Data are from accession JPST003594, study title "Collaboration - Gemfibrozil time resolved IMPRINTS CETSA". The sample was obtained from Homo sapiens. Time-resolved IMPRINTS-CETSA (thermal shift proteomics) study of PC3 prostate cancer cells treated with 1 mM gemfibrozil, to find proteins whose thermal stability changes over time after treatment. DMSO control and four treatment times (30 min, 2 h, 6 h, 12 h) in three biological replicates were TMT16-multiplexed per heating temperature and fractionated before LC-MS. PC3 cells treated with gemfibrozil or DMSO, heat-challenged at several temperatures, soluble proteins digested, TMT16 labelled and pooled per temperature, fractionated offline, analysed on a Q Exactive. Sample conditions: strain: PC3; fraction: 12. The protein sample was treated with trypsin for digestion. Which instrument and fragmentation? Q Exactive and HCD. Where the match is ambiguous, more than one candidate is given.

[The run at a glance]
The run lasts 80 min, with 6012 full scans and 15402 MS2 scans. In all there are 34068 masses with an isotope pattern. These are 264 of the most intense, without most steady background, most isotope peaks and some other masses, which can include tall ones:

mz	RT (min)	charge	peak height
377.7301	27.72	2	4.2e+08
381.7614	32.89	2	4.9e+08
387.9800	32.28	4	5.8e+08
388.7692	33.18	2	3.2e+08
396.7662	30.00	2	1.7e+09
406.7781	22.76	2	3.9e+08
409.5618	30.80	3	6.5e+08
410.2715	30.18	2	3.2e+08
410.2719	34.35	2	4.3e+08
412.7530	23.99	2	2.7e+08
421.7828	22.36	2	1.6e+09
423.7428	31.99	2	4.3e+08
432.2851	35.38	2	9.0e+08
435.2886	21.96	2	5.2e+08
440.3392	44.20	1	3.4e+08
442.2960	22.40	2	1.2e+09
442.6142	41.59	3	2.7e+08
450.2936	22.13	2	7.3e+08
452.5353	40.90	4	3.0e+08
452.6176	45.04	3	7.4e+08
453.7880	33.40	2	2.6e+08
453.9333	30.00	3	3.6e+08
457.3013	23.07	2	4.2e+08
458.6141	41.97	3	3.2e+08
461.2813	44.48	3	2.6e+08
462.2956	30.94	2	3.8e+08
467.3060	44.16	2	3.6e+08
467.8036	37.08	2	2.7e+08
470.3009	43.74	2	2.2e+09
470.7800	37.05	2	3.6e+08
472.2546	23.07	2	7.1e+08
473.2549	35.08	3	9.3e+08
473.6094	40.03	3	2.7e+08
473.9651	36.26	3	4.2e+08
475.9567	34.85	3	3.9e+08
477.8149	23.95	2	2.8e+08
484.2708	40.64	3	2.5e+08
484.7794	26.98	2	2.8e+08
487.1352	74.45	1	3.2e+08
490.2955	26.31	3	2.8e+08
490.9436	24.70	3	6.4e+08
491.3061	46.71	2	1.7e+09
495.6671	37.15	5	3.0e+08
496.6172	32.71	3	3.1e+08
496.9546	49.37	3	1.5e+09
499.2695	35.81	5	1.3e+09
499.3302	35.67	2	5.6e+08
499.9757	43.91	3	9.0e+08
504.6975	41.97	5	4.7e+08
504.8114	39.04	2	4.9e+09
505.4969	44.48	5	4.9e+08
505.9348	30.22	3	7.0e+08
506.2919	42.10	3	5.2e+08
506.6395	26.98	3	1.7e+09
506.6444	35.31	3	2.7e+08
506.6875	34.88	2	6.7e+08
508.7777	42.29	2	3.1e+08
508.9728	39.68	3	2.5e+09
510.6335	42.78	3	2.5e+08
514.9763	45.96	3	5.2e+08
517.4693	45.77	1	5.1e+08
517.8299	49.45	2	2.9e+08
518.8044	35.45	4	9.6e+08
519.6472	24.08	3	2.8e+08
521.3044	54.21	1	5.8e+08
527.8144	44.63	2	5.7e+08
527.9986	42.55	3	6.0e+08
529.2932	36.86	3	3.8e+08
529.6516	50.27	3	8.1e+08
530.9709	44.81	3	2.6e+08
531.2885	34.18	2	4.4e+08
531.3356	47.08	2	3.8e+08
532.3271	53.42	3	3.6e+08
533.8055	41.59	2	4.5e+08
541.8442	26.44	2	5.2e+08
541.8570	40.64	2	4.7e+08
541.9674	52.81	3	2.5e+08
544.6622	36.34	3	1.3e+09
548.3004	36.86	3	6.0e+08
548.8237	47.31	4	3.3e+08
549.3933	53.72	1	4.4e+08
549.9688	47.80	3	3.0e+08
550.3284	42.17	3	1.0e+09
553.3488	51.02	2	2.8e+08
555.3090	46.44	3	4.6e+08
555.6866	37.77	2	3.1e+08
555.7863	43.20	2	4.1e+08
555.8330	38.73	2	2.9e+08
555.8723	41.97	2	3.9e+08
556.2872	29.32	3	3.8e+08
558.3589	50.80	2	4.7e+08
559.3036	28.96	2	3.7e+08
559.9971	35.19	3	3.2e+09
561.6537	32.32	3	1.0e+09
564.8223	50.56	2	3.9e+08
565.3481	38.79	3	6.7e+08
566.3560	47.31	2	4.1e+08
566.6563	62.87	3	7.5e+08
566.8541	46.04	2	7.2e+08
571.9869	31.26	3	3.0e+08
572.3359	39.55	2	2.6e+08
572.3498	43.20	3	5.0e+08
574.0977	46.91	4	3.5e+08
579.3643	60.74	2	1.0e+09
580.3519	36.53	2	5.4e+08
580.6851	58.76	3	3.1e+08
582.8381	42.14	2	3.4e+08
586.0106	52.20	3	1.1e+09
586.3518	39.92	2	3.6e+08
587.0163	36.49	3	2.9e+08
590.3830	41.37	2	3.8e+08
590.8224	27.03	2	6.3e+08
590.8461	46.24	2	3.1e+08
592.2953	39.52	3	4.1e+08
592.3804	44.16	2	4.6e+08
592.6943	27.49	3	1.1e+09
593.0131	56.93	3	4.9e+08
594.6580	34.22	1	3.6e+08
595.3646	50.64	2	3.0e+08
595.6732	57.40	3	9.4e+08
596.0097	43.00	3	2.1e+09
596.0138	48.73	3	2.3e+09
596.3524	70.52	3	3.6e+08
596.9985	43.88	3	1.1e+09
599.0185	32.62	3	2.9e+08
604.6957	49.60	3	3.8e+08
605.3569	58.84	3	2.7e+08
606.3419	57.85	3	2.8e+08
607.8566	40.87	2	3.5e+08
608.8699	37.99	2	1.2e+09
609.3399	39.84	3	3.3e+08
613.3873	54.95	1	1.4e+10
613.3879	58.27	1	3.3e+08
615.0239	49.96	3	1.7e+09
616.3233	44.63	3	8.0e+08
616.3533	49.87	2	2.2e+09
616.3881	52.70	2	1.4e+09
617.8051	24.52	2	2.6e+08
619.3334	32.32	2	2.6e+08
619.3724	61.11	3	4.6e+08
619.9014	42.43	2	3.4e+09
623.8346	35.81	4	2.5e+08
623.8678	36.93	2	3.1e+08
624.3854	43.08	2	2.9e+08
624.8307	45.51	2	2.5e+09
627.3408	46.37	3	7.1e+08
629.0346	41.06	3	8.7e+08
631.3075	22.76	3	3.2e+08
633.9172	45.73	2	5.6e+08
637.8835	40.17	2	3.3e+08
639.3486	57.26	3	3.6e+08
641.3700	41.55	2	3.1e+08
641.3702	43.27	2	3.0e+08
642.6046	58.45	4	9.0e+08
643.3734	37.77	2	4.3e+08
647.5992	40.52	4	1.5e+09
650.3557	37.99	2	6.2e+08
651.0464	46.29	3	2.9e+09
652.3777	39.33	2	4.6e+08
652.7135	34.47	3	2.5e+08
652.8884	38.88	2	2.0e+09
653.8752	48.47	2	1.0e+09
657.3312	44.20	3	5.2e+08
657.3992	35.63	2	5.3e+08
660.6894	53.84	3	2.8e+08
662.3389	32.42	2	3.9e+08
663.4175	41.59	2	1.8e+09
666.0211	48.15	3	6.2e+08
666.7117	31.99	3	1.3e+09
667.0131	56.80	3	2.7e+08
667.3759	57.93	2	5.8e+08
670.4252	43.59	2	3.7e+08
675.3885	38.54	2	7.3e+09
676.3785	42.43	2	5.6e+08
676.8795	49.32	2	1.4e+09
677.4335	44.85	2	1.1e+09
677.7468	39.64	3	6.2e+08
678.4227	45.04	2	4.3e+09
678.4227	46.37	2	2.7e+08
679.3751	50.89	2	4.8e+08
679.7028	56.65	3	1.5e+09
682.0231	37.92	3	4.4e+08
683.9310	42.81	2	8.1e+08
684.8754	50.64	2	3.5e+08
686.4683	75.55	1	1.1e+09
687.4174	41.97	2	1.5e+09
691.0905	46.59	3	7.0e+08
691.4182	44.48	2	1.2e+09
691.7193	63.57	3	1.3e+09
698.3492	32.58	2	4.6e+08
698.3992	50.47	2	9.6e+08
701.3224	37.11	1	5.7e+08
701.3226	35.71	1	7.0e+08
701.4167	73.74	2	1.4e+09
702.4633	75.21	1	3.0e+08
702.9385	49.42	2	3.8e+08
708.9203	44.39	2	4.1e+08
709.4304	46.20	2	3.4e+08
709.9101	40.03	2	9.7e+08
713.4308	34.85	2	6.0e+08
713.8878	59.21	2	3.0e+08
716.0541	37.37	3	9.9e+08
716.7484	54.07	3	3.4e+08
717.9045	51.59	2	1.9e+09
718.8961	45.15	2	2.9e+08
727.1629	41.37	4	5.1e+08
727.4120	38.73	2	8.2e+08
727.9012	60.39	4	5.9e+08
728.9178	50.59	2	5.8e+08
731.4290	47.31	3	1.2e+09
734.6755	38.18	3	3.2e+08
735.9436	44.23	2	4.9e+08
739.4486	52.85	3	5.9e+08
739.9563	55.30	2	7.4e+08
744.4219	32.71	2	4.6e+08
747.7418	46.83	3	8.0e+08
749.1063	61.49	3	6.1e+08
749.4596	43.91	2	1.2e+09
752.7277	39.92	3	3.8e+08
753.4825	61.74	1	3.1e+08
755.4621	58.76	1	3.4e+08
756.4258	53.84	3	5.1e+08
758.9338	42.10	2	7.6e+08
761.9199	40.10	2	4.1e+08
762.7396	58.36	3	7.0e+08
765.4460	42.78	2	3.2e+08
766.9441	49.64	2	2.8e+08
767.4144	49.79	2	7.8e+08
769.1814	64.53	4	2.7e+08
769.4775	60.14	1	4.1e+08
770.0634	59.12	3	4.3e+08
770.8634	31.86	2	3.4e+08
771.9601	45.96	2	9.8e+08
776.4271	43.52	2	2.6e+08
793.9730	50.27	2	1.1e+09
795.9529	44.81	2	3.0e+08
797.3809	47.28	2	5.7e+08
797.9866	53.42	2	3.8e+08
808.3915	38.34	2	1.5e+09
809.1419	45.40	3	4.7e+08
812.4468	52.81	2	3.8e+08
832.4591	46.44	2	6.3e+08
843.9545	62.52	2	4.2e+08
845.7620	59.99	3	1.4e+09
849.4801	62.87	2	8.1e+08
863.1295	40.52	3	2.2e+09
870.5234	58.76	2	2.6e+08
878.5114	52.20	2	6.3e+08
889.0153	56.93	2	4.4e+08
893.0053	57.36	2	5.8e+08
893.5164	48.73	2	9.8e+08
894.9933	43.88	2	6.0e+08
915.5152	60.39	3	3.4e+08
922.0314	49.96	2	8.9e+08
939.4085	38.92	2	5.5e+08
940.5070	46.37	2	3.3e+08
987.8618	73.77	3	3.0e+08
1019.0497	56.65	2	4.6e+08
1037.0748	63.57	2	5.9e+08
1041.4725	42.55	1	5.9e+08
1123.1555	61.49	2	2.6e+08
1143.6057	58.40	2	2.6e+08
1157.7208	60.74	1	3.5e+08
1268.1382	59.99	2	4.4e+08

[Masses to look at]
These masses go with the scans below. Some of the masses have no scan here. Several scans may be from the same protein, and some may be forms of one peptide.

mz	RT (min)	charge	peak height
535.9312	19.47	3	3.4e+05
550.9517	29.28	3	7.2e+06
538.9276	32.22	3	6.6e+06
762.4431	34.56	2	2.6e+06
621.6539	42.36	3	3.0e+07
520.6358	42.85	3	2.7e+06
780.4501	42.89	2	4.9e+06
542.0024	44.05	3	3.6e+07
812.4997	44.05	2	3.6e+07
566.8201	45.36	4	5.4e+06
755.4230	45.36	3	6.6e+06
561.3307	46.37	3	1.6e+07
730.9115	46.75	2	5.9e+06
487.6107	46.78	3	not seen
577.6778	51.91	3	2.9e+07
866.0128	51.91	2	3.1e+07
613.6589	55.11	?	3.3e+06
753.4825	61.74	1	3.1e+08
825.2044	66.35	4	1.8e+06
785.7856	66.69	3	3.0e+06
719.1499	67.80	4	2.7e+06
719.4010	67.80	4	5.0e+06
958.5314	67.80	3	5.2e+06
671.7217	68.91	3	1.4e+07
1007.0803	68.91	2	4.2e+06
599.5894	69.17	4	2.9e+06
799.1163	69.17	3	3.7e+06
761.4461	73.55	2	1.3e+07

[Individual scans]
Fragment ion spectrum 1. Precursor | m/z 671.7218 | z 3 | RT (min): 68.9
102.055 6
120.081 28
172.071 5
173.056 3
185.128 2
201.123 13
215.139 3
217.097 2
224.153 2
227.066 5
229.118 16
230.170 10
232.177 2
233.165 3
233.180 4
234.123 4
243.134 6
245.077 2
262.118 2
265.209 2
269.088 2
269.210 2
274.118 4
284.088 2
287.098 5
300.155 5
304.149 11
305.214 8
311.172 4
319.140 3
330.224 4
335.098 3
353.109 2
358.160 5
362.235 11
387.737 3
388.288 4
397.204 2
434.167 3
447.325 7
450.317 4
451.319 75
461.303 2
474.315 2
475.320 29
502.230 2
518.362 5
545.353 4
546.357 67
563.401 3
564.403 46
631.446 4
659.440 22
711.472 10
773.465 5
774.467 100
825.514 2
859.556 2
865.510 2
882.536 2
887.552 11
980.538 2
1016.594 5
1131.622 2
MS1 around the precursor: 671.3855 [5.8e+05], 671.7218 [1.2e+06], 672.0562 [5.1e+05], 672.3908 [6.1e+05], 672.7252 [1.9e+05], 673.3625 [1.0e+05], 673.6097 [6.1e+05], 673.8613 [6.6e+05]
Best hit: [+304.2071]-GLALDLEDGNFLK[+304.2071]
Match confidence: firm
Protein: 5'-nucleotidase domain-containing protein 1 (NT5DC1, Q5TFE4)
Fragment annotation: 451.319 y1, 564.403 y2, 711.472 y3, 825.514 y4, 882.536 y5, 362.235 b1, 475.320 b2, 546.357 b3, 659.440 b4, 774.467 b5, 887.552 b6, 1016.594 b7, 1131.622 b8, 865.510 y5-NH3, 980.538 y6-NH3, 447.325 a2, 518.362 a3, 631.446 a4, 859.556 a6, 172.071 internal-GN, 173.056 internal-DG, 185.128 internal-LA, 201.123 internal-LD-CO, 215.139 internal-LE-CO, 227.066 internal-ED-H2O, 229.118 internal-LD, 234.123 internal-NF-CO, 243.134 internal-LE, 245.077 internal-ED, 262.118 internal-NF, 287.098 internal-DGN, 300.155 internal-ALD, 319.140 internal-GNF, 358.160 internal-DLE, 434.167 internal-DGNF, 102.055 immonium E, 120.081 immonium F, 305.214 whole tag

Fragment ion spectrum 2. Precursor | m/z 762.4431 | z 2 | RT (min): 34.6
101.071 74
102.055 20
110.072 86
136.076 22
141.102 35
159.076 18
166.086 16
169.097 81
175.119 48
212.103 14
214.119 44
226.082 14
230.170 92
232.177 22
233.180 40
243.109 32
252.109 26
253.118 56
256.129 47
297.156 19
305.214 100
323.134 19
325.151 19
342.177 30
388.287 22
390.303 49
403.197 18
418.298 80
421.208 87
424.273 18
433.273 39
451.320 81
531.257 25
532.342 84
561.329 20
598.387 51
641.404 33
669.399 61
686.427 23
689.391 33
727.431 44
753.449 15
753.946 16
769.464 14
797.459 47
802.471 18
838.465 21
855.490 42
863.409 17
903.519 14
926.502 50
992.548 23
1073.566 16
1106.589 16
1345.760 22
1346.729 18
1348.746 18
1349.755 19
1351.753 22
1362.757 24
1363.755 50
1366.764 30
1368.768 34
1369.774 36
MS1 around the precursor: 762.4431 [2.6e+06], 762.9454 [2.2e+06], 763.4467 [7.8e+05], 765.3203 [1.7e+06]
Best hit: [+304.2071]-LNHQEFK[+304.2071]
Match confidence: firm
Protein: Spectrin alpha chain, non-erythrocytic 1 (SPTAN1, Q13813)
Fragment annotation: 451.320 y1, 598.387 y2, 727.431 y3, 855.490 y4, 992.548 y5, 1106.589 y6, 418.298 b1, 532.342 b2, 669.399 b3, 797.459 b4, 926.502 b5, 1073.566 b6, 838.465 y4-NH3, 390.303 a1, 641.404 a3, 769.464 a4, 101.071 immonium Q, 102.055 immonium E, 110.072 immonium H, 305.214 whole tag

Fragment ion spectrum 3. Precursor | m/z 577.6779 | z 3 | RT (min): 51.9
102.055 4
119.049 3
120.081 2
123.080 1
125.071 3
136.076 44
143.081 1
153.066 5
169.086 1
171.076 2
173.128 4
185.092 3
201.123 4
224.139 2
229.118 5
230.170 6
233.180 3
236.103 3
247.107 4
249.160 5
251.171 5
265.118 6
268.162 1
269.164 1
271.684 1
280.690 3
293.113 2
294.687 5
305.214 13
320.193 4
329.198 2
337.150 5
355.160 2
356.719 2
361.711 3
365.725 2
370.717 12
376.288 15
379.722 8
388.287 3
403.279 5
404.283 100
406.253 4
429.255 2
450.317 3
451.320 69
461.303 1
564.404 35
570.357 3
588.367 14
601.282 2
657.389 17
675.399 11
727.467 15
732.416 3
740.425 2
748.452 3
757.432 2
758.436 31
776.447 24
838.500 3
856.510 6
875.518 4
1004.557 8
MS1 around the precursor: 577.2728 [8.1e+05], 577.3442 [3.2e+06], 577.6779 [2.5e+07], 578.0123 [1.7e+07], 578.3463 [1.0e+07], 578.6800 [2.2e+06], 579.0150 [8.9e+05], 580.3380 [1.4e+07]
Best hit: [+304.2071]-VPSSTVEYLK[+304.2071]
Match confidence: firm
Protein: Mth938 domain-containing protein (AAMDC, Q9H7C9)
Fragment annotation: 451.320 y1, 564.404 y2, 727.467 y3, 856.510 y4, 404.283 b1, 588.367 b3, 675.399 b4, 776.447 b5, 875.518 b6, 1004.557 b7, 838.500 y4-H2O, 570.357 b3-H2O, 657.389 b4-H2O, 758.436 b5-H2O, 376.288 a1, 748.452 a5, 173.128 internal-TV-CO, 185.092 internal-PS, 201.123 internal-TV, 229.118 internal-VE, 265.118 internal-EY-CO, 293.113 internal-EY, 601.282 internal-PSSTVE, 102.055 immonium E, 136.076 immonium Y, 305.214 whole tag

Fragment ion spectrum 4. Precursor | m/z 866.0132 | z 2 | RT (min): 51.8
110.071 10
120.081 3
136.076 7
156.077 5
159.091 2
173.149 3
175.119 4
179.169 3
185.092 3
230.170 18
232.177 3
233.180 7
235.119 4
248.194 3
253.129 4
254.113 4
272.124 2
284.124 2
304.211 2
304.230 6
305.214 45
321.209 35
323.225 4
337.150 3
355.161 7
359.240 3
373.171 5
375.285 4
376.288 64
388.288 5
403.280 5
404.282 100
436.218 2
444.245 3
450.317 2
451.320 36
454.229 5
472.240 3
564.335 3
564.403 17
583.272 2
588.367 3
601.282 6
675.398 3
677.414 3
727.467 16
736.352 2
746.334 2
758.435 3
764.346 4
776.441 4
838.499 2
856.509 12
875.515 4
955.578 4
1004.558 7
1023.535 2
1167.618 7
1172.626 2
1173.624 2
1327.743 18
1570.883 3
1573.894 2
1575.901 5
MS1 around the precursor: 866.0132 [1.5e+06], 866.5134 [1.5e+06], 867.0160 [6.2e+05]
The same neutral mass as scan 3, at another charge and at about the same time. The peaks in common include that scan's b4, b5, b6, b7, y1, y2, y3 and y4.
Best hit: [+304.2071]-VPSSTVEYLK[+304.2071]
Match confidence: firm
Protein: Mth938 domain-containing protein (AAMDC, Q9H7C9)
Fragment annotation: 451.320 y1, 564.403 y2, 727.467 y3, 856.509 y4, 955.578 y5, 1327.743 y9, 404.282 b1, 588.367 b3, 675.398 b4, 776.441 b5, 875.515 b6, 1004.558 b7, 1167.618 b8, 838.499 y4-H2O, 758.435 b5-H2O, 376.288 a1, 185.092 internal-PS, 254.113 internal-PSS-H2O, 272.124 internal-PSS, 373.171 internal-PSST, 472.240 internal-PSSTV, 601.282 internal-PSSTVE, 136.076 immonium Y, 305.214 whole tag

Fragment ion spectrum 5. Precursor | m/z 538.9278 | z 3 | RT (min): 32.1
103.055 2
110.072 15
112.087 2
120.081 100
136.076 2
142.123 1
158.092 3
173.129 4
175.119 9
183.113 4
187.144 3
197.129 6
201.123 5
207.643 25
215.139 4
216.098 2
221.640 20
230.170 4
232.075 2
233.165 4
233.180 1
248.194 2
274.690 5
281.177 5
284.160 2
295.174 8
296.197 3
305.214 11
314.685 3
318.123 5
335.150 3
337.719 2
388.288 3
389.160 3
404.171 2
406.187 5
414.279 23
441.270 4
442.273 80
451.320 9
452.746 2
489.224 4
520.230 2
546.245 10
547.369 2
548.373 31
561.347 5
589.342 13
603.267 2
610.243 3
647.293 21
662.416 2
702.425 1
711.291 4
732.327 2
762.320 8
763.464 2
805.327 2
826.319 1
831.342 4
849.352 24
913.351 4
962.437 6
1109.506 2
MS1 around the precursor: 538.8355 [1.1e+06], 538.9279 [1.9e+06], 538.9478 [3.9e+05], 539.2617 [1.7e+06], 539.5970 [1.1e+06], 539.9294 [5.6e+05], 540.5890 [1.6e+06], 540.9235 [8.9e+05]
Best hit: [+304.2071]-HFLSDTGM[+15.9949]AC[+57.0215]R
Match confidence: firm
Protein: 5'-nucleotidase domain-containing protein 1 (NT5DC1, Q5TFE4)
Fragment annotation: 175.119 y1, 335.150 y2, 406.187 y3, 610.243 y5, 711.291 y6, 826.319 y7, 913.351 y8, 442.273 b1, 221.640 b1 2+, 589.342 b2, 295.174 b2 2+, 702.425 b3, 452.746 b5 2+, 158.092 y1-NH3, 318.123 y2-NH3, 389.160 y3-NH3, 489.224 y4-CH4SO, 546.245 y5-CH4SO, 647.293 y6-CH4SO, 762.320 y7-CH4SO, 849.352 y8-CH4SO, 962.437 y9-CH4SO, 1109.506 y10-CH4SO, 414.279 a1, 561.347 a2, 173.129 internal-LS-CO, 183.113 internal-LS-H2O, 201.123 internal-LS, 232.075 internal-AC[+57.0215], 110.072 immonium H, 112.087 immonium R-NH3, 120.081 immonium F, 305.214 whole tag

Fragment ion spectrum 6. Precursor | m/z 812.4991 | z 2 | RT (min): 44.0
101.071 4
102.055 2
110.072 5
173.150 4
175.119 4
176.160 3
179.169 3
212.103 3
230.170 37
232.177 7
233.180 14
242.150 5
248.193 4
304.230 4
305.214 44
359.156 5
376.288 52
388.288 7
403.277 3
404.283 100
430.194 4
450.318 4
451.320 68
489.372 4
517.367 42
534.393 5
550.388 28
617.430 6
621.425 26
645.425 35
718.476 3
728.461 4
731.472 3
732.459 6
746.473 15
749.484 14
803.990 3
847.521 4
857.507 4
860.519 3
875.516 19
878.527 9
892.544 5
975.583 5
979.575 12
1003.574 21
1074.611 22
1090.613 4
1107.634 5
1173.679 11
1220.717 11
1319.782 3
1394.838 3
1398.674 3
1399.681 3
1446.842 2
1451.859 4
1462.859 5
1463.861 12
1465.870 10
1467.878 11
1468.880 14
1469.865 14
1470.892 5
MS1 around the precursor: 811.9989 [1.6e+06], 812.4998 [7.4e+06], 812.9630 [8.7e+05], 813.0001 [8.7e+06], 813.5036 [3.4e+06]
Best hit: [+304.2071]-VLQTEQAVK[+304.2071]
Match confidence: firm
Protein: Mth938 domain-containing protein (AAMDC, Q9H7C9)
Fragment annotation: 451.320 y1, 550.388 y2, 621.425 y3, 749.484 y4, 878.527 y5, 979.575 y6, 1107.634 y7, 1220.717 y8, 404.283 b1, 517.367 b2, 645.425 b3, 746.473 b4, 875.516 b5, 1003.574 b6, 1074.611 b7, 1173.679 b8, 731.472 y4-H2O, 732.459 y4-NH3, 860.519 y5-H2O, 1090.613 y7-NH3, 728.461 b4-H2O, 857.507 b5-H2O, 376.288 a1, 489.372 a2, 617.430 a3, 718.476 a4, 847.521 a5, 975.583 a6, 803.990 p-NH3 2+, 242.150 internal-LQ, 359.156 internal-QTE, 430.194 internal-TEQA, 101.071 immonium Q, 102.055 immonium E, 305.214 whole tag

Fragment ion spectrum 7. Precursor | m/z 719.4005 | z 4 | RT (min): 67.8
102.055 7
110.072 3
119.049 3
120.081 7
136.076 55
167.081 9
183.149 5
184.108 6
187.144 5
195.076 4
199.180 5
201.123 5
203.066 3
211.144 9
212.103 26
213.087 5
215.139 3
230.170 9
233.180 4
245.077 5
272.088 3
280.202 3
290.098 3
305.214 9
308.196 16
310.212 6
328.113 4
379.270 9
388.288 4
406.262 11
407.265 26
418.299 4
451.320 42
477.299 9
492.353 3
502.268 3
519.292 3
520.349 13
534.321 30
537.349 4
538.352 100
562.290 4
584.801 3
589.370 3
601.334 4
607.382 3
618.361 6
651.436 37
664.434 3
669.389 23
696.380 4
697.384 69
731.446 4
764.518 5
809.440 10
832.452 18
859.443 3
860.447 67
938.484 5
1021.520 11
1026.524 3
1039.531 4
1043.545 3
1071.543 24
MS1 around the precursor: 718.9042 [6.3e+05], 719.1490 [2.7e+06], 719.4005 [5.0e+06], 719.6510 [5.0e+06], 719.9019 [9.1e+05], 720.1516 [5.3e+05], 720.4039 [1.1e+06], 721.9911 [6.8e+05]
Best hit: [+304.2071]-TAGYYPNPPLVLSSDETLISK[+304.2071] isolated at M+1
Match confidence: firm
Protein: 5'-nucleotidase domain-containing protein 1 (NT5DC1, Q5TFE4)
Fragment annotation: 451.320 y1, 538.352 y2, 651.436 y3, 764.518 y4, 406.262 b1, 477.299 b2, 534.321 b3, 697.384 b4, 860.447 b5, 1071.543 b7, 669.389 a4, 832.452 a5, 1043.545 a7, 183.149 internal-PL-CO, 184.108 internal-PN-CO, 187.144 internal-TL-CO, 201.123 internal-LS, 203.066 internal-SD, 211.144 internal-PL, 212.103 internal-PN, 215.139 internal-TL, 245.077 internal-DE, 272.088 internal-SSD-H2O, 290.098 internal-SSD, 308.196 internal-PPL, 310.212 internal-PLV, 407.265 internal-PPLV, 519.292 internal-PNPPL, 520.349 internal-PPLVL, 607.382 internal-PPLVLS, 618.361 internal-PNPPLV, 102.055 immonium E, 136.076 immonium Y, 305.214 whole tag

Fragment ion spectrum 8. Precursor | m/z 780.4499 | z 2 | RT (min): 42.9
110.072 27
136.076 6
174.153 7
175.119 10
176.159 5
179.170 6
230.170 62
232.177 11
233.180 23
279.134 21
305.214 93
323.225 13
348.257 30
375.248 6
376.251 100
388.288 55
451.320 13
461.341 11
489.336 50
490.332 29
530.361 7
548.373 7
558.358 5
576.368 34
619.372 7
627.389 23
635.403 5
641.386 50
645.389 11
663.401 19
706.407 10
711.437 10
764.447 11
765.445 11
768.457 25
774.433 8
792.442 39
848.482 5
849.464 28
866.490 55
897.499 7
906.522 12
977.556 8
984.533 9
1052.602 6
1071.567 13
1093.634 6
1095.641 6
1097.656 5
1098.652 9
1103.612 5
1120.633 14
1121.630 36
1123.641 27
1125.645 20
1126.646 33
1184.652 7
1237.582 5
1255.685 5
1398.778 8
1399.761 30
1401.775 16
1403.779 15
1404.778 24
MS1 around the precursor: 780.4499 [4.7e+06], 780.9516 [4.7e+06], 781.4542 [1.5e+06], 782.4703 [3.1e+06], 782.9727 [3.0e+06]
Best hit: [+304.2071]-ALSSEGK[+304.2071]PY
Match confidence: firm
Protein: Spectrin alpha chain, non-erythrocytic 1 (SPTAN1, Q13813)
Fragment annotation: 279.134 y2, 711.437 y3, 768.457 y4, 897.499 y5, 984.533 y6, 1071.567 y7, 1184.652 y8, 376.251 b1, 489.336 b2, 576.368 b3, 663.401 b4, 792.442 b5, 849.464 b6, 641.386 b7 2+, 558.358 b3-H2O, 645.389 b4-H2O, 774.433 b5-H2O, 348.257 a1, 461.341 a2, 548.373 a3, 635.403 a4, 764.447 a5, 619.372 internal-EGK[+304.2071], 706.407 internal-SEGK[+304.2071], 136.076 immonium Y, 305.214 whole tag

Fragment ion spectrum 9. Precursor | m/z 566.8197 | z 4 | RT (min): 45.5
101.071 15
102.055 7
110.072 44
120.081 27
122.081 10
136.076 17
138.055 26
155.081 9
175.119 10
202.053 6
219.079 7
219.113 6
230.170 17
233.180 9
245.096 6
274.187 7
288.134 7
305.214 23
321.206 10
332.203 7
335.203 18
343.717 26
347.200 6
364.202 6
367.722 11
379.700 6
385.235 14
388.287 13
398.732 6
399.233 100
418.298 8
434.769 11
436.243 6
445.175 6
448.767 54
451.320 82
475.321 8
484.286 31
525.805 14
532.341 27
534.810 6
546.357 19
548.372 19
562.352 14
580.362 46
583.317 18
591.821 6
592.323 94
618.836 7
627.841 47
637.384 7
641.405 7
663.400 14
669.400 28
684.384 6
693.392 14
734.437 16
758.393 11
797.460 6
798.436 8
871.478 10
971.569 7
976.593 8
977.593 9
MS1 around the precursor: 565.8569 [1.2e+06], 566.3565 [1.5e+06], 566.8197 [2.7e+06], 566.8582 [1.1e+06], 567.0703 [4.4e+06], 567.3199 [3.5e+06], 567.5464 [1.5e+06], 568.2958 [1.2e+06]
Best hit: [+304.2071]-GLGHQVATDALVAM[+15.9949]EK[+304.2071]
Match confidence: firm
Protein: RNA-splicing ligase RtcB homolog (RTCB, Q9Y3I0)
Fragment annotation: 451.320 y1, 580.362 y2, 364.202 y3 2+, 798.436 y4, 475.321 b2, 532.341 b3, 669.400 b4, 335.203 b4 2+, 797.460 b5, 399.233 b5 2+, 448.767 b6 2+, 484.286 b7 2+, 534.810 b8 2+, 592.323 b9 2+, 627.841 b10 2+, 684.384 b11 2+, 562.352 y2-H2O, 663.400 y3-CH4SO, 332.203 y3-CH4SO 2+, 734.437 y4-CH4SO, 525.805 b8-H2O 2+, 583.317 b9-H2O 2+, 618.836 b10-H2O 2+, 641.405 a4, 219.079 internal-AM[+15.9949], 101.071 immonium Q, 102.055 immonium E, 110.072 immonium H, 305.214 whole tag

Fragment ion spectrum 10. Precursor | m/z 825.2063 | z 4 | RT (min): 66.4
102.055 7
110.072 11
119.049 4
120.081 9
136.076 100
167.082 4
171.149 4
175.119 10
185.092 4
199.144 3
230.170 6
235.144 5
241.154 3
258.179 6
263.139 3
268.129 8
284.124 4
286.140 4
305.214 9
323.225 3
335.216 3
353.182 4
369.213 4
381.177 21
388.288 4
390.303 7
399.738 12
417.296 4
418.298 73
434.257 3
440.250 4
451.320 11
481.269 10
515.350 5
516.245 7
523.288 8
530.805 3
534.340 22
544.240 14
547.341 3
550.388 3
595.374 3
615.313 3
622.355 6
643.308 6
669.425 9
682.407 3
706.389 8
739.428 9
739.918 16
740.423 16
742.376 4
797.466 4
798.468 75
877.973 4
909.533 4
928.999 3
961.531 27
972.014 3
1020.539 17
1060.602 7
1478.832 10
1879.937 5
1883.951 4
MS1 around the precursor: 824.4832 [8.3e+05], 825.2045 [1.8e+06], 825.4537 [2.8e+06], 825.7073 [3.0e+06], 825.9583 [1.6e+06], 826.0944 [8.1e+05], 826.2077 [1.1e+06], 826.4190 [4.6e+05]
Best hit: [+304.2071]-LPPGEYVVVPSTFEPNK[+304.2071]EGDFVLR
Match confidence: firm
Protein: Calpain-1 catalytic subunit (CAPN1, P07384)
Fragment annotation: 175.119 y1, 534.340 y4, 706.389 y6, 1478.832 y10, 739.918 y10 2+, 877.973 y12 2+, 972.014 y14 2+, 1020.539 y15 2+, 418.298 b1, 515.350 b2, 669.425 b4, 798.468 b5, 961.531 b6, 1060.602 b7, 390.303 a1, 167.082 internal-PS-H2O, 171.149 internal-VV-CO, 185.092 internal-PS, 199.144 internal-VV, 235.144 internal-YV-CO, 263.139 internal-YV, 268.129 internal-PST-H2O, 284.124 internal-PGE, 286.140 internal-PST, 381.177 internal-PPGE, 544.240 internal-PPGEY, 643.308 internal-PPGEYV, 102.055 immonium E, 120.081 immonium F, 136.076 immonium Y, 305.214 whole tag, 740.423 y10 2+ M+1

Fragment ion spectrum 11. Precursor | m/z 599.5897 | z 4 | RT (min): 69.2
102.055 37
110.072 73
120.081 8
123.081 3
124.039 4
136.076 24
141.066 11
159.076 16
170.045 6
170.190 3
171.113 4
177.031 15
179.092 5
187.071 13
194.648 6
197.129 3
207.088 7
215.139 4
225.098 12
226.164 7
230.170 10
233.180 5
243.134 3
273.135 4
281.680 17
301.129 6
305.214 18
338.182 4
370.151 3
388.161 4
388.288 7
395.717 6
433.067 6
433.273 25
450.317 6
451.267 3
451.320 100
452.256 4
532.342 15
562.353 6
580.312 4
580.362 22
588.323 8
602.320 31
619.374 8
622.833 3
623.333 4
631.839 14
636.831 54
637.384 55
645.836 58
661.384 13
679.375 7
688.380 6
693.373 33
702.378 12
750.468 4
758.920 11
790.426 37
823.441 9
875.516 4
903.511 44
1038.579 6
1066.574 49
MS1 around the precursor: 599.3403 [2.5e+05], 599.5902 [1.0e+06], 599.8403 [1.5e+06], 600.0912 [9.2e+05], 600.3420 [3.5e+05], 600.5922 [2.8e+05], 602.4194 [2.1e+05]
Best hit: [+304.2071]-QVEELYHSLLELGEK[+304.2071]
Match confidence: firm
Protein: Spectrin alpha chain, non-erythrocytic 1 (SPTAN1, Q13813)
Fragment annotation: 451.320 y1, 226.164 y1 2+, 580.362 y2, 637.384 y3, 750.468 y4, 433.273 b1, 532.342 b2, 661.384 b3, 790.426 b4, 903.511 b5, 1066.574 b6, 602.320 b7 2+, 645.836 b8 2+, 702.378 b9 2+, 758.920 b10 2+, 823.441 b11 2+, 562.353 y2-H2O, 281.680 y2-H2O 2+, 619.374 y3-H2O, 636.831 b8-H2O 2+, 693.373 b9-H2O 2+, 875.516 a5, 1038.579 a6, 159.076 internal-GE-CO, 171.113 internal-LG, 187.071 internal-GE, 207.088 internal-HS-H2O, 215.139 internal-EL-CO, 225.098 internal-HS, 243.134 internal-EL, 273.135 internal-YH-CO, 301.129 internal-YH, 338.182 internal-HSL, 370.151 internal-YHS-H2O, 388.161 internal-YHS, 451.267 internal-HSLL, 102.055 immonium E, 110.072 immonium H, 136.076 immonium Y, 305.214 whole tag

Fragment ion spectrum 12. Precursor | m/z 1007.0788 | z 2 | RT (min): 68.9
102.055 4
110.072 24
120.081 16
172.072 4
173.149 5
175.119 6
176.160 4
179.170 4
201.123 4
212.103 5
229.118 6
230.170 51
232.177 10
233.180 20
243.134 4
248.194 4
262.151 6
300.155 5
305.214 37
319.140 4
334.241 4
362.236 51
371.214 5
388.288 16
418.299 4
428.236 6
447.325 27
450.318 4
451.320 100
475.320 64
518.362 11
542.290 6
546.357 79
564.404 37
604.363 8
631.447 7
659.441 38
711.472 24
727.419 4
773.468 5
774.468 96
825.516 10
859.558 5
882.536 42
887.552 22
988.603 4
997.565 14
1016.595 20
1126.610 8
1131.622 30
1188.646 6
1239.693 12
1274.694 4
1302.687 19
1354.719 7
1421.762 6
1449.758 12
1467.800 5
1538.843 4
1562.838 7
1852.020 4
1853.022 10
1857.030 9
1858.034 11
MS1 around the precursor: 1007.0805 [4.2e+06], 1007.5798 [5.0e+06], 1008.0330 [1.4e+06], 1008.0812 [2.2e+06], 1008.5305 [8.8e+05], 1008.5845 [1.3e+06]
The same neutral mass as scan 1, at another charge and at about the same time. Shared peaks include scan 1's b6, b7, b8, y1, y2, y3, y4 and y5.
Best hit: [+304.2071]-GLALDLEDGNFLK[+304.2071]
Match confidence: firm
Protein: 5'-nucleotidase domain-containing protein 1 (NT5DC1, Q5TFE4)
Fragment annotation: 451.320 y1, 564.404 y2, 711.472 y3, 825.516 y4, 882.536 y5, 997.565 y6, 1126.610 y7, 1239.693 y8, 1354.719 y9, 1467.800 y10, 1538.843 y11, 362.236 b1, 475.320 b2, 546.357 b3, 659.441 b4, 774.468 b5, 887.552 b6, 1016.595 b7, 1131.622 b8, 1188.646 b9, 1302.687 b10, 1449.758 b11, 1562.838 b12, 334.241 a1, 447.325 a2, 518.362 a3, 631.447 a4, 859.558 a6, 988.603 a7, 1274.694 a10, 1421.762 a11, 172.072 internal-GN, 201.123 internal-LD-CO, 229.118 internal-LD, 243.134 internal-LE, 300.155 internal-ALD, 319.140 internal-GNF, 102.055 immonium E, 120.081 immonium F, 305.214 whole tag

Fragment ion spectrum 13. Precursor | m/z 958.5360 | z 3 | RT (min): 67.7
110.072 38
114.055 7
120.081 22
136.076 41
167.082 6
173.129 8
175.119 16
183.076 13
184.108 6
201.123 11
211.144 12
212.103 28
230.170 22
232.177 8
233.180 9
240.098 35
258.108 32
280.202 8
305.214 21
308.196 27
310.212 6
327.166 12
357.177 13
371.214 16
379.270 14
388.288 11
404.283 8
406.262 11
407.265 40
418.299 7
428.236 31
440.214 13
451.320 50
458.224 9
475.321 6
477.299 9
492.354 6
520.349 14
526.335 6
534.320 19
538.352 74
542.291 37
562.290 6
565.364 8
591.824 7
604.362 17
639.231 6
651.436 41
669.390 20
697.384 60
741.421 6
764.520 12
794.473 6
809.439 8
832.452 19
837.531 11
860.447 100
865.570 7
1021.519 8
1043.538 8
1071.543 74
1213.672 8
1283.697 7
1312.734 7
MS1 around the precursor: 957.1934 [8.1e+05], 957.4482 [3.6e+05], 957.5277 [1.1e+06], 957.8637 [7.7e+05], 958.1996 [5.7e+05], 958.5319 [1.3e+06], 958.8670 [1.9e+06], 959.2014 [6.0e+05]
Best hit: [+304.2071]-TAGYYPNPPLVLSSDETLISK[+304.2071]
Match confidence: good
Protein: 5'-nucleotidase domain-containing protein 1 (NT5DC1, Q5TFE4)
Fragment annotation: 451.320 y1, 538.352 y2, 651.436 y3, 764.520 y4, 865.570 y5, 1283.697 y9, 406.262 b1, 477.299 b2, 534.320 b3, 697.384 b4, 860.447 b5, 1071.543 b7, 669.390 a4, 832.452 a5, 173.129 internal-LS-CO, 184.108 internal-PN-CO, 201.123 internal-LS, 211.144 internal-PL, 212.103 internal-PN, 308.196 internal-PPL, 310.212 internal-PLV, 407.265 internal-PPLV, 520.349 internal-PPLVL, 136.076 immonium Y, 305.214 whole tag

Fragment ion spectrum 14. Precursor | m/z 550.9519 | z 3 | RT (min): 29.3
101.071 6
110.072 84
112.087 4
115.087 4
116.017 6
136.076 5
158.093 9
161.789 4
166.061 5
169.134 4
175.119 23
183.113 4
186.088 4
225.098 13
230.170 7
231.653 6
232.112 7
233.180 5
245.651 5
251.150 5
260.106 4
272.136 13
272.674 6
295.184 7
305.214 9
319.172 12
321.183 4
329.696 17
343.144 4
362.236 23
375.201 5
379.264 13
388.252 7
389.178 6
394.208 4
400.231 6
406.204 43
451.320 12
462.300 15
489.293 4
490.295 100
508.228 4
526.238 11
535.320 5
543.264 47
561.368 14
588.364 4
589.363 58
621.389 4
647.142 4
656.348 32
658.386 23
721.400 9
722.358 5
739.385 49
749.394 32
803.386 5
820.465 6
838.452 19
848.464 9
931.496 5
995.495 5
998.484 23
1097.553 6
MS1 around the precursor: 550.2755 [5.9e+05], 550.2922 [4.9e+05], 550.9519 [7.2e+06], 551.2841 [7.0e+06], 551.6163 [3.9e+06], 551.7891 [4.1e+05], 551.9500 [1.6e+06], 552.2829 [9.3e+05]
Best hit: [+304.2071]-GQVC[+57.0215]VM[+15.9949]IHSGSR
Match confidence: firm
Protein: RNA-splicing ligase RtcB homolog (RTCB, Q9Y3I0)
Fragment annotation: 175.119 y1, 319.172 y3, 406.204 y4, 543.264 y5, 272.136 y5 2+, 656.348 y6, 803.386 y7, 362.236 b1, 490.295 b2, 589.363 b3, 749.394 b4, 848.464 b5, 995.495 b6, 158.093 y1-NH3, 389.178 y4-NH3, 526.238 y5-NH3, 739.385 y7-CH4SO, 838.452 y8-CH4SO, 998.484 y9-CH4SO, 1097.553 y10-CH4SO, 931.496 b6-CH4SO, 462.300 a2, 561.368 a3, 721.400 a4, 820.465 a5, 225.098 internal-HS, 232.112 internal-VC[+57.0215]-CO, 251.150 internal-IH, 260.106 internal-VC[+57.0215], 101.071 immonium Q, 110.072 immonium H, 112.087 immonium R-NH3, 305.214 whole tag

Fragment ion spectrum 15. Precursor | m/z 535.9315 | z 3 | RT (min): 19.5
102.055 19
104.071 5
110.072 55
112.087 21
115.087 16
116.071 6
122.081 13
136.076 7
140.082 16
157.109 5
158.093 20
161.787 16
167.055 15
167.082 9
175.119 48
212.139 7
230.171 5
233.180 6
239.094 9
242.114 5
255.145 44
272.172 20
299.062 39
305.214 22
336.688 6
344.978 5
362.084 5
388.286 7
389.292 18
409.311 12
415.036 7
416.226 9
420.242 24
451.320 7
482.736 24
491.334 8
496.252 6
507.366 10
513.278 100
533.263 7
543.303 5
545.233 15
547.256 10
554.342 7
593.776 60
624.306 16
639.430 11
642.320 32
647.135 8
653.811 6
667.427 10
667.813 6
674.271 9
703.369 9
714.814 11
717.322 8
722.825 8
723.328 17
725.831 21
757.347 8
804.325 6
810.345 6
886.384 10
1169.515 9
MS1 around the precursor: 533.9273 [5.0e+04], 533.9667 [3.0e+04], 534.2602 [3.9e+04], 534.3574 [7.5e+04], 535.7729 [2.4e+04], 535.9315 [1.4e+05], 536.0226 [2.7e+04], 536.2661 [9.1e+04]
Best hit: [+304.2071]-DSGREDEPGSPR
Match confidence: firm
Protein: Tumor suppressor candidate gene 1 protein (TUSC1, Q2TAM9)
Fragment annotation: 175.119 y1, 272.172 y2, 416.226 y4, 513.278 y5, 642.320 y6, 757.347 y7, 886.384 y8, 593.776 y11 2+, 420.242 b1, 482.736 b6 2+, 547.256 b7 2+, 667.813 b10 2+, 157.109 y1-H2O, 158.093 y1-NH3, 255.145 y2-NH3, 496.252 y5-NH3, 1169.515 y11-NH3, 703.369 b4-NH3, 242.114 internal-PGS, 102.055 immonium E, 112.087 immonium R-NH3, 305.214 whole tag

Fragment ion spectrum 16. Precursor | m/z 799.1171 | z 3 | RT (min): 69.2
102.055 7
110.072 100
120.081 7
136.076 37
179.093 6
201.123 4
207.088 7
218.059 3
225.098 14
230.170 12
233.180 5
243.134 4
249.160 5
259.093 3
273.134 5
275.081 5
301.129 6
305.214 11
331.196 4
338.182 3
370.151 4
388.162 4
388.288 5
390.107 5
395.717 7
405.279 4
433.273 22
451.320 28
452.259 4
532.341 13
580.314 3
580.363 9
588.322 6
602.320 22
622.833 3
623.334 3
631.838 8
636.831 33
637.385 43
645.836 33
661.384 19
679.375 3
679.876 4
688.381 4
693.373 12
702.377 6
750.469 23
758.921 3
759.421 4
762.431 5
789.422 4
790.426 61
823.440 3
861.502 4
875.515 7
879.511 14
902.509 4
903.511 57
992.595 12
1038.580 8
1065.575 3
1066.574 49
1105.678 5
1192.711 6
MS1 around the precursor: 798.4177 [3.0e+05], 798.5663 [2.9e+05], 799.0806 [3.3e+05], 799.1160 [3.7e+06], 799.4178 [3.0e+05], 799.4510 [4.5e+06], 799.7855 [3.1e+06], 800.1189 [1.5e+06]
The same neutral mass as scan 11, in a different charge state and at about the same time. Recurring here: that scan's b8 2+, b9 2+, b10 2+, b11 2+, y1, y2, y3 and y4.
Best hit: [+304.2071]-QVEELYHSLLELGEK[+304.2071]
Match confidence: firm
Protein: Spectrin alpha chain, non-erythrocytic 1 (SPTAN1, Q13813)
Fragment annotation: 451.320 y1, 580.363 y2, 637.385 y3, 750.469 y4, 879.511 y5, 992.595 y6, 1105.678 y7, 1192.711 y8, 433.273 b1, 532.341 b2, 661.384 b3, 790.426 b4, 903.511 b5, 1066.574 b6, 602.320 b7 2+, 645.836 b8 2+, 702.377 b9 2+, 758.921 b10 2+, 823.440 b11 2+, 861.502 y5-H2O, 636.831 b8-H2O 2+, 693.373 b9-H2O 2+, 405.279 a1, 762.431 a4, 875.515 a5, 1038.580 a6, 201.123 internal-SL, 207.088 internal-HS-H2O, 225.098 internal-HS, 243.134 internal-EL, 259.093 internal-EE, 273.134 internal-YH-CO, 301.129 internal-YH, 338.182 internal-HSL, 370.151 internal-YHS-H2O, 388.162 internal-YHS, 102.055 immonium E, 110.072 immonium H, 136.076 immonium Y, 305.214 whole tag, 759.421 b10 2+ M+1

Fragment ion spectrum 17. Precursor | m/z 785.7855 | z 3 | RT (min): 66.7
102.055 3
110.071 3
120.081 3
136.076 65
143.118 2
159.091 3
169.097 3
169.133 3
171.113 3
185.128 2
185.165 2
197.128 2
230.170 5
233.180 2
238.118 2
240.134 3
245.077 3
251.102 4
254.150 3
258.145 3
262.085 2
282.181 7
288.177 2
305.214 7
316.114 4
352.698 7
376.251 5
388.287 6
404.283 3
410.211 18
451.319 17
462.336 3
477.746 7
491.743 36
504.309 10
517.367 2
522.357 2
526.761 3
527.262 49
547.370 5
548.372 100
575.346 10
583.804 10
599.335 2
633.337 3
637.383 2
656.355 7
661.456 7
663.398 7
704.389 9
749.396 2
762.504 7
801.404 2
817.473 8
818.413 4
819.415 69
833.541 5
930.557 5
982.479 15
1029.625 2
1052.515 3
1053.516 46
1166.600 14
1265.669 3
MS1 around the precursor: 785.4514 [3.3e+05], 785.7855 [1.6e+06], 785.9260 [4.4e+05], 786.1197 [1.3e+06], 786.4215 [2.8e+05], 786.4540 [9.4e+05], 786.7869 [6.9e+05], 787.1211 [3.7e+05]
Best hit: [+304.2071]-AQAEDYALVSAVATLPK[+304.2071]
Match confidence: firm
Protein: Methionine--tRNA ligase, mitochondrial (MARS2, Q96GW9)
Fragment annotation: 451.319 y1, 548.372 y2, 661.456 y3, 762.504 y4, 833.541 y5, 376.251 b1, 504.309 b2, 575.346 b3, 704.389 b4, 819.415 b5, 982.479 b6, 1053.516 b7, 1166.600 b8, 1265.669 b9, 817.473 y13-H2O 2+, 801.404 b5-H2O, 143.118 internal-AV-CO, 171.113 internal-AV, 185.128 internal-AL, 240.134 internal-VSA-H2O, 245.077 internal-ED, 258.145 internal-VSA, 316.114 internal-AED, 102.055 immonium E, 136.076 immonium Y, 305.214 whole tag

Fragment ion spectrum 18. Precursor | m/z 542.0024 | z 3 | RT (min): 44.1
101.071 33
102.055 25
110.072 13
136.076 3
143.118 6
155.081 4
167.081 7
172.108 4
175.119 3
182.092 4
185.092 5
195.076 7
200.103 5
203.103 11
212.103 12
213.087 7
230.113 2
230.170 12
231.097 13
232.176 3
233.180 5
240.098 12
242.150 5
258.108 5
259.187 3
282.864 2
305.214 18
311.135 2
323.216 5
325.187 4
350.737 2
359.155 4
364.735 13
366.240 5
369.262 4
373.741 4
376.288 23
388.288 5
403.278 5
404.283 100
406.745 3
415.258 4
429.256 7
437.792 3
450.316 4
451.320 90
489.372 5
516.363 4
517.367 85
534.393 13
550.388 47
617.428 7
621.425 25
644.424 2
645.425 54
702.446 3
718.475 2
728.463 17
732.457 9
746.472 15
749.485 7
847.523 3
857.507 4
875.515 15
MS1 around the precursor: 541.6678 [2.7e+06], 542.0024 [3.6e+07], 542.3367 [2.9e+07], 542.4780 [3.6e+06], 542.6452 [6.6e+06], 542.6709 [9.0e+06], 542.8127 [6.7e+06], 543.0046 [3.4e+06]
The same neutral mass as scan 6, at another charge and at about the same time. The peaks in common include scan 6's b2, b3, b4, b5, y1, y2, y3 and y4.
Best hit: [+304.2071]-VLQTEQAVK[+304.2071]
Match confidence: firm
Protein: Mth938 domain-containing protein (AAMDC, Q9H7C9)
Fragment annotation: 451.320 y1, 550.388 y2, 621.425 y3, 749.485 y4, 404.283 b1, 517.367 b2, 645.425 b3, 746.472 b4, 875.515 b5, 732.457 y4-NH3, 728.463 b4-H2O, 857.507 b5-H2O, 376.288 a1, 489.372 a2, 617.428 a3, 718.475 a4, 847.523 a5, 172.108 internal-QA-CO, 200.103 internal-QA, 203.103 internal-TE-CO, 212.103 internal-QT-H2O, 213.087 internal-TE-H2O, 230.113 internal-QT, 231.097 internal-TE, 240.098 internal-EQ-H2O, 242.150 internal-LQ, 258.108 internal-EQ, 359.155 internal-QTE, 101.071 immonium Q, 102.055 immonium E, 305.214 whole tag

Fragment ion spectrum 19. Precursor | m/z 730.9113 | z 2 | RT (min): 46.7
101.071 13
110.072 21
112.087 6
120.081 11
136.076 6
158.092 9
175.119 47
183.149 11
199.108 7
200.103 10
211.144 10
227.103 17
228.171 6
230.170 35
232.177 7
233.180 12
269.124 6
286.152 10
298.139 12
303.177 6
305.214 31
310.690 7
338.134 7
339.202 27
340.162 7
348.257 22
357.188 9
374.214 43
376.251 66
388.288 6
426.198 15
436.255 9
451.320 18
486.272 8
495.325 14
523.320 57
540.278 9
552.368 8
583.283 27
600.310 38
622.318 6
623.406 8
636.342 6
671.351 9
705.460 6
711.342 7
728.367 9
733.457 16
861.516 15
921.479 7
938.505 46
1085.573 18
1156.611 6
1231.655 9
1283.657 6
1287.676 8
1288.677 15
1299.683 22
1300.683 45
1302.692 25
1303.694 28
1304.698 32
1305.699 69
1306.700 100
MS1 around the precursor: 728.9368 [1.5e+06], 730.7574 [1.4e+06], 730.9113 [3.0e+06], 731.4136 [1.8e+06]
Best hit: [+304.2071]-AFPLQPEAQR
Match confidence: firm
Protein: Twinfilin-2 (TWF2, Q6IBS0)
Fragment annotation: 175.119 y1, 303.177 y2, 374.214 y3, 600.310 y5, 728.367 y6, 938.505 y8, 1085.573 y9, 376.251 b1, 523.320 b2, 733.457 b4, 861.516 b5, 158.092 y1-NH3, 286.152 y2-NH3, 357.188 y3-NH3, 583.283 y5-NH3, 711.342 y6-NH3, 921.479 y8-NH3, 348.257 a1, 495.325 a2, 705.460 a4, 298.139 internal-PEA, 339.202 internal-PLQ, 426.198 internal-QPEA, 436.255 internal-PLQP, 486.272 internal-FPLQ, 101.071 immonium Q, 112.087 immonium R-NH3, 120.081 immonium F, 305.214 whole tag

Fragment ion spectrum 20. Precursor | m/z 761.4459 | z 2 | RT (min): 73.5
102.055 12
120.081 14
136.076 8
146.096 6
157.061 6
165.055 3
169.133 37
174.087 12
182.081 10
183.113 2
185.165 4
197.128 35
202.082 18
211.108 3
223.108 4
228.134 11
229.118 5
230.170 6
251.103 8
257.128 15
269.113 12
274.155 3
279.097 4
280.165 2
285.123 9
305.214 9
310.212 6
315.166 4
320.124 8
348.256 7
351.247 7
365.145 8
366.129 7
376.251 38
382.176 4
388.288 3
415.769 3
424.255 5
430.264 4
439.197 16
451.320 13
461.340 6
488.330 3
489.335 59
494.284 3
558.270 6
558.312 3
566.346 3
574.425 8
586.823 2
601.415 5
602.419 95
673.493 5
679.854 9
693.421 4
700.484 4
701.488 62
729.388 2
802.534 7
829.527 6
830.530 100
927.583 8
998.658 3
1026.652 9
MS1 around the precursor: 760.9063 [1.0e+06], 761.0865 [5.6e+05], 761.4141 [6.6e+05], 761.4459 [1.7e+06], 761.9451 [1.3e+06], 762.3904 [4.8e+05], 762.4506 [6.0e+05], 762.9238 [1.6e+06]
Best hit: [+304.2071]-ALLVEPVINSY
Match confidence: firm
Protein: Protein-glutamine gamma-glutamyltransferase 2 (TGM2, P21980)
Fragment annotation: 182.081 y1, 269.113 y2, 376.251 b1, 489.335 b2, 602.419 b3, 701.488 b4, 830.530 b5, 927.583 b6, 1026.652 b7, 251.103 y2-H2O, 365.145 y3-H2O, 366.129 y3-NH3, 348.256 a1, 461.340 a2, 574.425 a3, 673.493 a4, 802.534 a5, 998.658 a7, 169.133 internal-PV-CO, 174.087 internal-NS-CO, 197.128 internal-PV, 202.082 internal-NS, 211.108 internal-VE-H2O, 228.134 internal-IN, 229.118 internal-VE, 310.212 internal-PVI, 315.166 internal-INS, 424.255 internal-PVIN, 102.055 immonium E, 136.076 immonium Y, 305.214 whole tag

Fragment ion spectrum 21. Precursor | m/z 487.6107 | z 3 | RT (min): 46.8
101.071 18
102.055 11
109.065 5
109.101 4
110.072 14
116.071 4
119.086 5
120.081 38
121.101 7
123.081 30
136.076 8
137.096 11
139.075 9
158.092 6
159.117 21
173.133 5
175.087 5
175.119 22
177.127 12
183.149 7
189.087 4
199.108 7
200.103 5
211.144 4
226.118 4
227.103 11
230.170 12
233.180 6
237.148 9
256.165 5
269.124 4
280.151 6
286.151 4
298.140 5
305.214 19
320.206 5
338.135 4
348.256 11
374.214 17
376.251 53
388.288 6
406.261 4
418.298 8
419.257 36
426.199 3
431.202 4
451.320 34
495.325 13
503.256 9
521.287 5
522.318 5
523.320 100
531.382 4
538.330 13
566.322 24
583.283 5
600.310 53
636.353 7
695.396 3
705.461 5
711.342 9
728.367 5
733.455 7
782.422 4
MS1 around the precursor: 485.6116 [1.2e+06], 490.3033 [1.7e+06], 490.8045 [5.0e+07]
Same neutral mass as scan 19, at another charge and at about the same time. The peaks in common include that scan's b1, b2, b4, y1, y3, y5 and y6.
Best hit: [+304.2071]-AFPLQPEAQR
Match confidence: firm
Protein: Twinfilin-2 (TWF2, Q6IBS0)
Fragment annotation: 175.119 y1, 374.214 y3, 503.256 y4, 600.310 y5, 728.367 y6, 376.251 b1, 523.320 b2, 733.455 b4, 158.092 y1-NH3, 286.151 y2-NH3, 583.283 y5-NH3, 711.342 y6-NH3, 348.256 a1, 495.325 a2, 705.461 a4, 183.149 internal-PL-CO, 199.108 internal-PE-CO, 200.103 internal-AQ, 211.144 internal-PL, 226.118 internal-QP, 227.103 internal-PE, 298.140 internal-PEA, 426.199 internal-QPEA, 101.071 immonium Q, 102.055 immonium E, 120.081 immonium F, 305.214 whole tag

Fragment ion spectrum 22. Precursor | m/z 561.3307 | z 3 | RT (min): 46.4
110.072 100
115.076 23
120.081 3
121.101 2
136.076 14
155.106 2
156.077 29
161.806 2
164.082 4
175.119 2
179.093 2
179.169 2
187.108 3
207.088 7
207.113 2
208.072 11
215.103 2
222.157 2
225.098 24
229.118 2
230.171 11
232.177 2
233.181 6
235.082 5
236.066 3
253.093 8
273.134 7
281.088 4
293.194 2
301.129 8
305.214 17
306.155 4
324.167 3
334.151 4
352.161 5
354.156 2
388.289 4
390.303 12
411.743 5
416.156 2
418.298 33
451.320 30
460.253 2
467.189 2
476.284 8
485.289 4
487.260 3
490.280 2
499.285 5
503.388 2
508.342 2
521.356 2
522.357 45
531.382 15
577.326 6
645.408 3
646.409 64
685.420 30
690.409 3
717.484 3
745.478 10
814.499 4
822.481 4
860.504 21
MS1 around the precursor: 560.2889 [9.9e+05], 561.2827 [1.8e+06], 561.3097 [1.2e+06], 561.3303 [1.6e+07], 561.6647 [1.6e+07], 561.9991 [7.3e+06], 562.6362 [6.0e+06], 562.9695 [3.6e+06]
Best hit: [+304.2071]-LIDVN[+0.9840]HYAK[+304.2071]
Match confidence: firm
Protein: Spectrin alpha chain, non-erythrocytic 1 (SPTAN1, Q13813)
Fragment annotation: 451.320 y1, 522.357 y2, 685.420 y3, 822.481 y4, 411.743 y4 2+, 418.298 b1, 531.382 b2, 646.409 b3, 745.478 b4, 860.504 b5, 499.285 b6 2+, 490.280 b6-H2O 2+, 390.303 a1, 503.388 a2, 717.484 a4, 187.108 internal-DV-CO, 215.103 internal-DV, 225.098 internal-N[+0.9840]H-CO, 229.118 internal-ID, 253.093 internal-N[+0.9840]H, 273.134 internal-HY-CO, 301.129 internal-HY, 352.161 internal-VN[+0.9840]H, 416.156 internal-N[+0.9840]HY, 467.189 internal-DVN[+0.9840]H, 110.072 immonium H, 136.076 immonium Y, 305.214 whole tag

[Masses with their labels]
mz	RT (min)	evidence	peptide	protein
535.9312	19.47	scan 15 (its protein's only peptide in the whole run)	[+304.2071]-DSGREDEPGSPR	TUSC1 (rests on one peptide)
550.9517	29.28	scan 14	[+304.2071]-GQVC[+57.0215]VM[+15.9949]IHSGSR	RTCB
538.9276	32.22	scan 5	[+304.2071]-HFLSDTGM[+15.9949]AC[+57.0215]R	NT5DC1
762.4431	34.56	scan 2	[+304.2071]-LNHQEFK[+304.2071]	SPTAN1
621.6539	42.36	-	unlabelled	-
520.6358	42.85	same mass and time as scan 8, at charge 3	[+304.2071]-ALSSEGK[+304.2071]PY	SPTAN1
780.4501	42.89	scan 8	[+304.2071]-ALSSEGK[+304.2071]PY	SPTAN1
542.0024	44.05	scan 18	[+304.2071]-VLQTEQAVK[+304.2071]	AAMDC
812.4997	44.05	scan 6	[+304.2071]-VLQTEQAVK[+304.2071]	AAMDC
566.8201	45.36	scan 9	[+304.2071]-GLGHQVATDALVAM[+15.9949]EK[+304.2071]	RTCB
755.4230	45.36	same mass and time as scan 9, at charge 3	[+304.2071]-GLGHQVATDALVAM[+15.9949]EK[+304.2071]	RTCB
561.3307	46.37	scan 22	[+304.2071]-LIDVN[+0.9840]HYAK[+304.2071]	SPTAN1
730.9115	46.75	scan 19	[+304.2071]-AFPLQPEAQR	TWF2
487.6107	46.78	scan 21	[+304.2071]-AFPLQPEAQR	TWF2
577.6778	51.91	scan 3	[+304.2071]-VPSSTVEYLK[+304.2071]	AAMDC
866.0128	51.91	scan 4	[+304.2071]-VPSSTVEYLK[+304.2071]	AAMDC
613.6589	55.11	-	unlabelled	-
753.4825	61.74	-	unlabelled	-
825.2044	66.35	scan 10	[+304.2071]-LPPGEYVVVPSTFEPNK[+304.2071]EGDFVLR	CAPN1
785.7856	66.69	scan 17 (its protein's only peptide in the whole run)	[+304.2071]-AQAEDYALVSAVATLPK[+304.2071]	MARS2 (rests on one peptide)
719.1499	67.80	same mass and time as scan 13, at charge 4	[+304.2071]-TAGYYPNPPLVLSSDETLISK[+304.2071]	NT5DC1
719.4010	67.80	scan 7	[+304.2071]-TAGYYPNPPLVLSSDETLISK[+304.2071] isolated at M+1	NT5DC1
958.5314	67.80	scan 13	[+304.2071]-TAGYYPNPPLVLSSDETLISK[+304.2071]	NT5DC1
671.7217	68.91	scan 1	[+304.2071]-GLALDLEDGNFLK[+304.2071]	NT5DC1
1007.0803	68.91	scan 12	[+304.2071]-GLALDLEDGNFLK[+304.2071]	NT5DC1
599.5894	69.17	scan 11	[+304.2071]-QVEELYHSLLELGEK[+304.2071]	SPTAN1
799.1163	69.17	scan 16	[+304.2071]-QVEELYHSLLELGEK[+304.2071]	SPTAN1
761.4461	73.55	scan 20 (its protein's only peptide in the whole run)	[+304.2071]-ALLVEPVINSY	TGM2 (rests on one peptide)

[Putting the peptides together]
- Scans 1, 5, 7, 12 and 13: 3 peptides of 5'-nucleotidase domain-containing protein 1 (NT5DC1, Q5TFE4). These scans cover residues 65-77, 110-120 and 435-455 of its 455 residues.
- Scans 2, 8, 11, 16 and 22: 4 peptides of Spectrin alpha chain, non-erythrocytic 1 (SPTAN1, Q13813). These scans cover residues 638-646, 1068-1082, 2343-2349 and 2415-2423 of its 2472 residues.
- Scans 3, 4, 6 and 18: 2 peptides of Mth938 domain-containing protein (AAMDC, Q9H7C9). These scans cover residues 77-86 and 94-102 of its 122 residues.
- Scans 9 and 14: 2 peptides of RNA-splicing ligase RtcB homolog (RTCB, Q9Y3I0). These scans cover residues 252-279 of its 505 residues.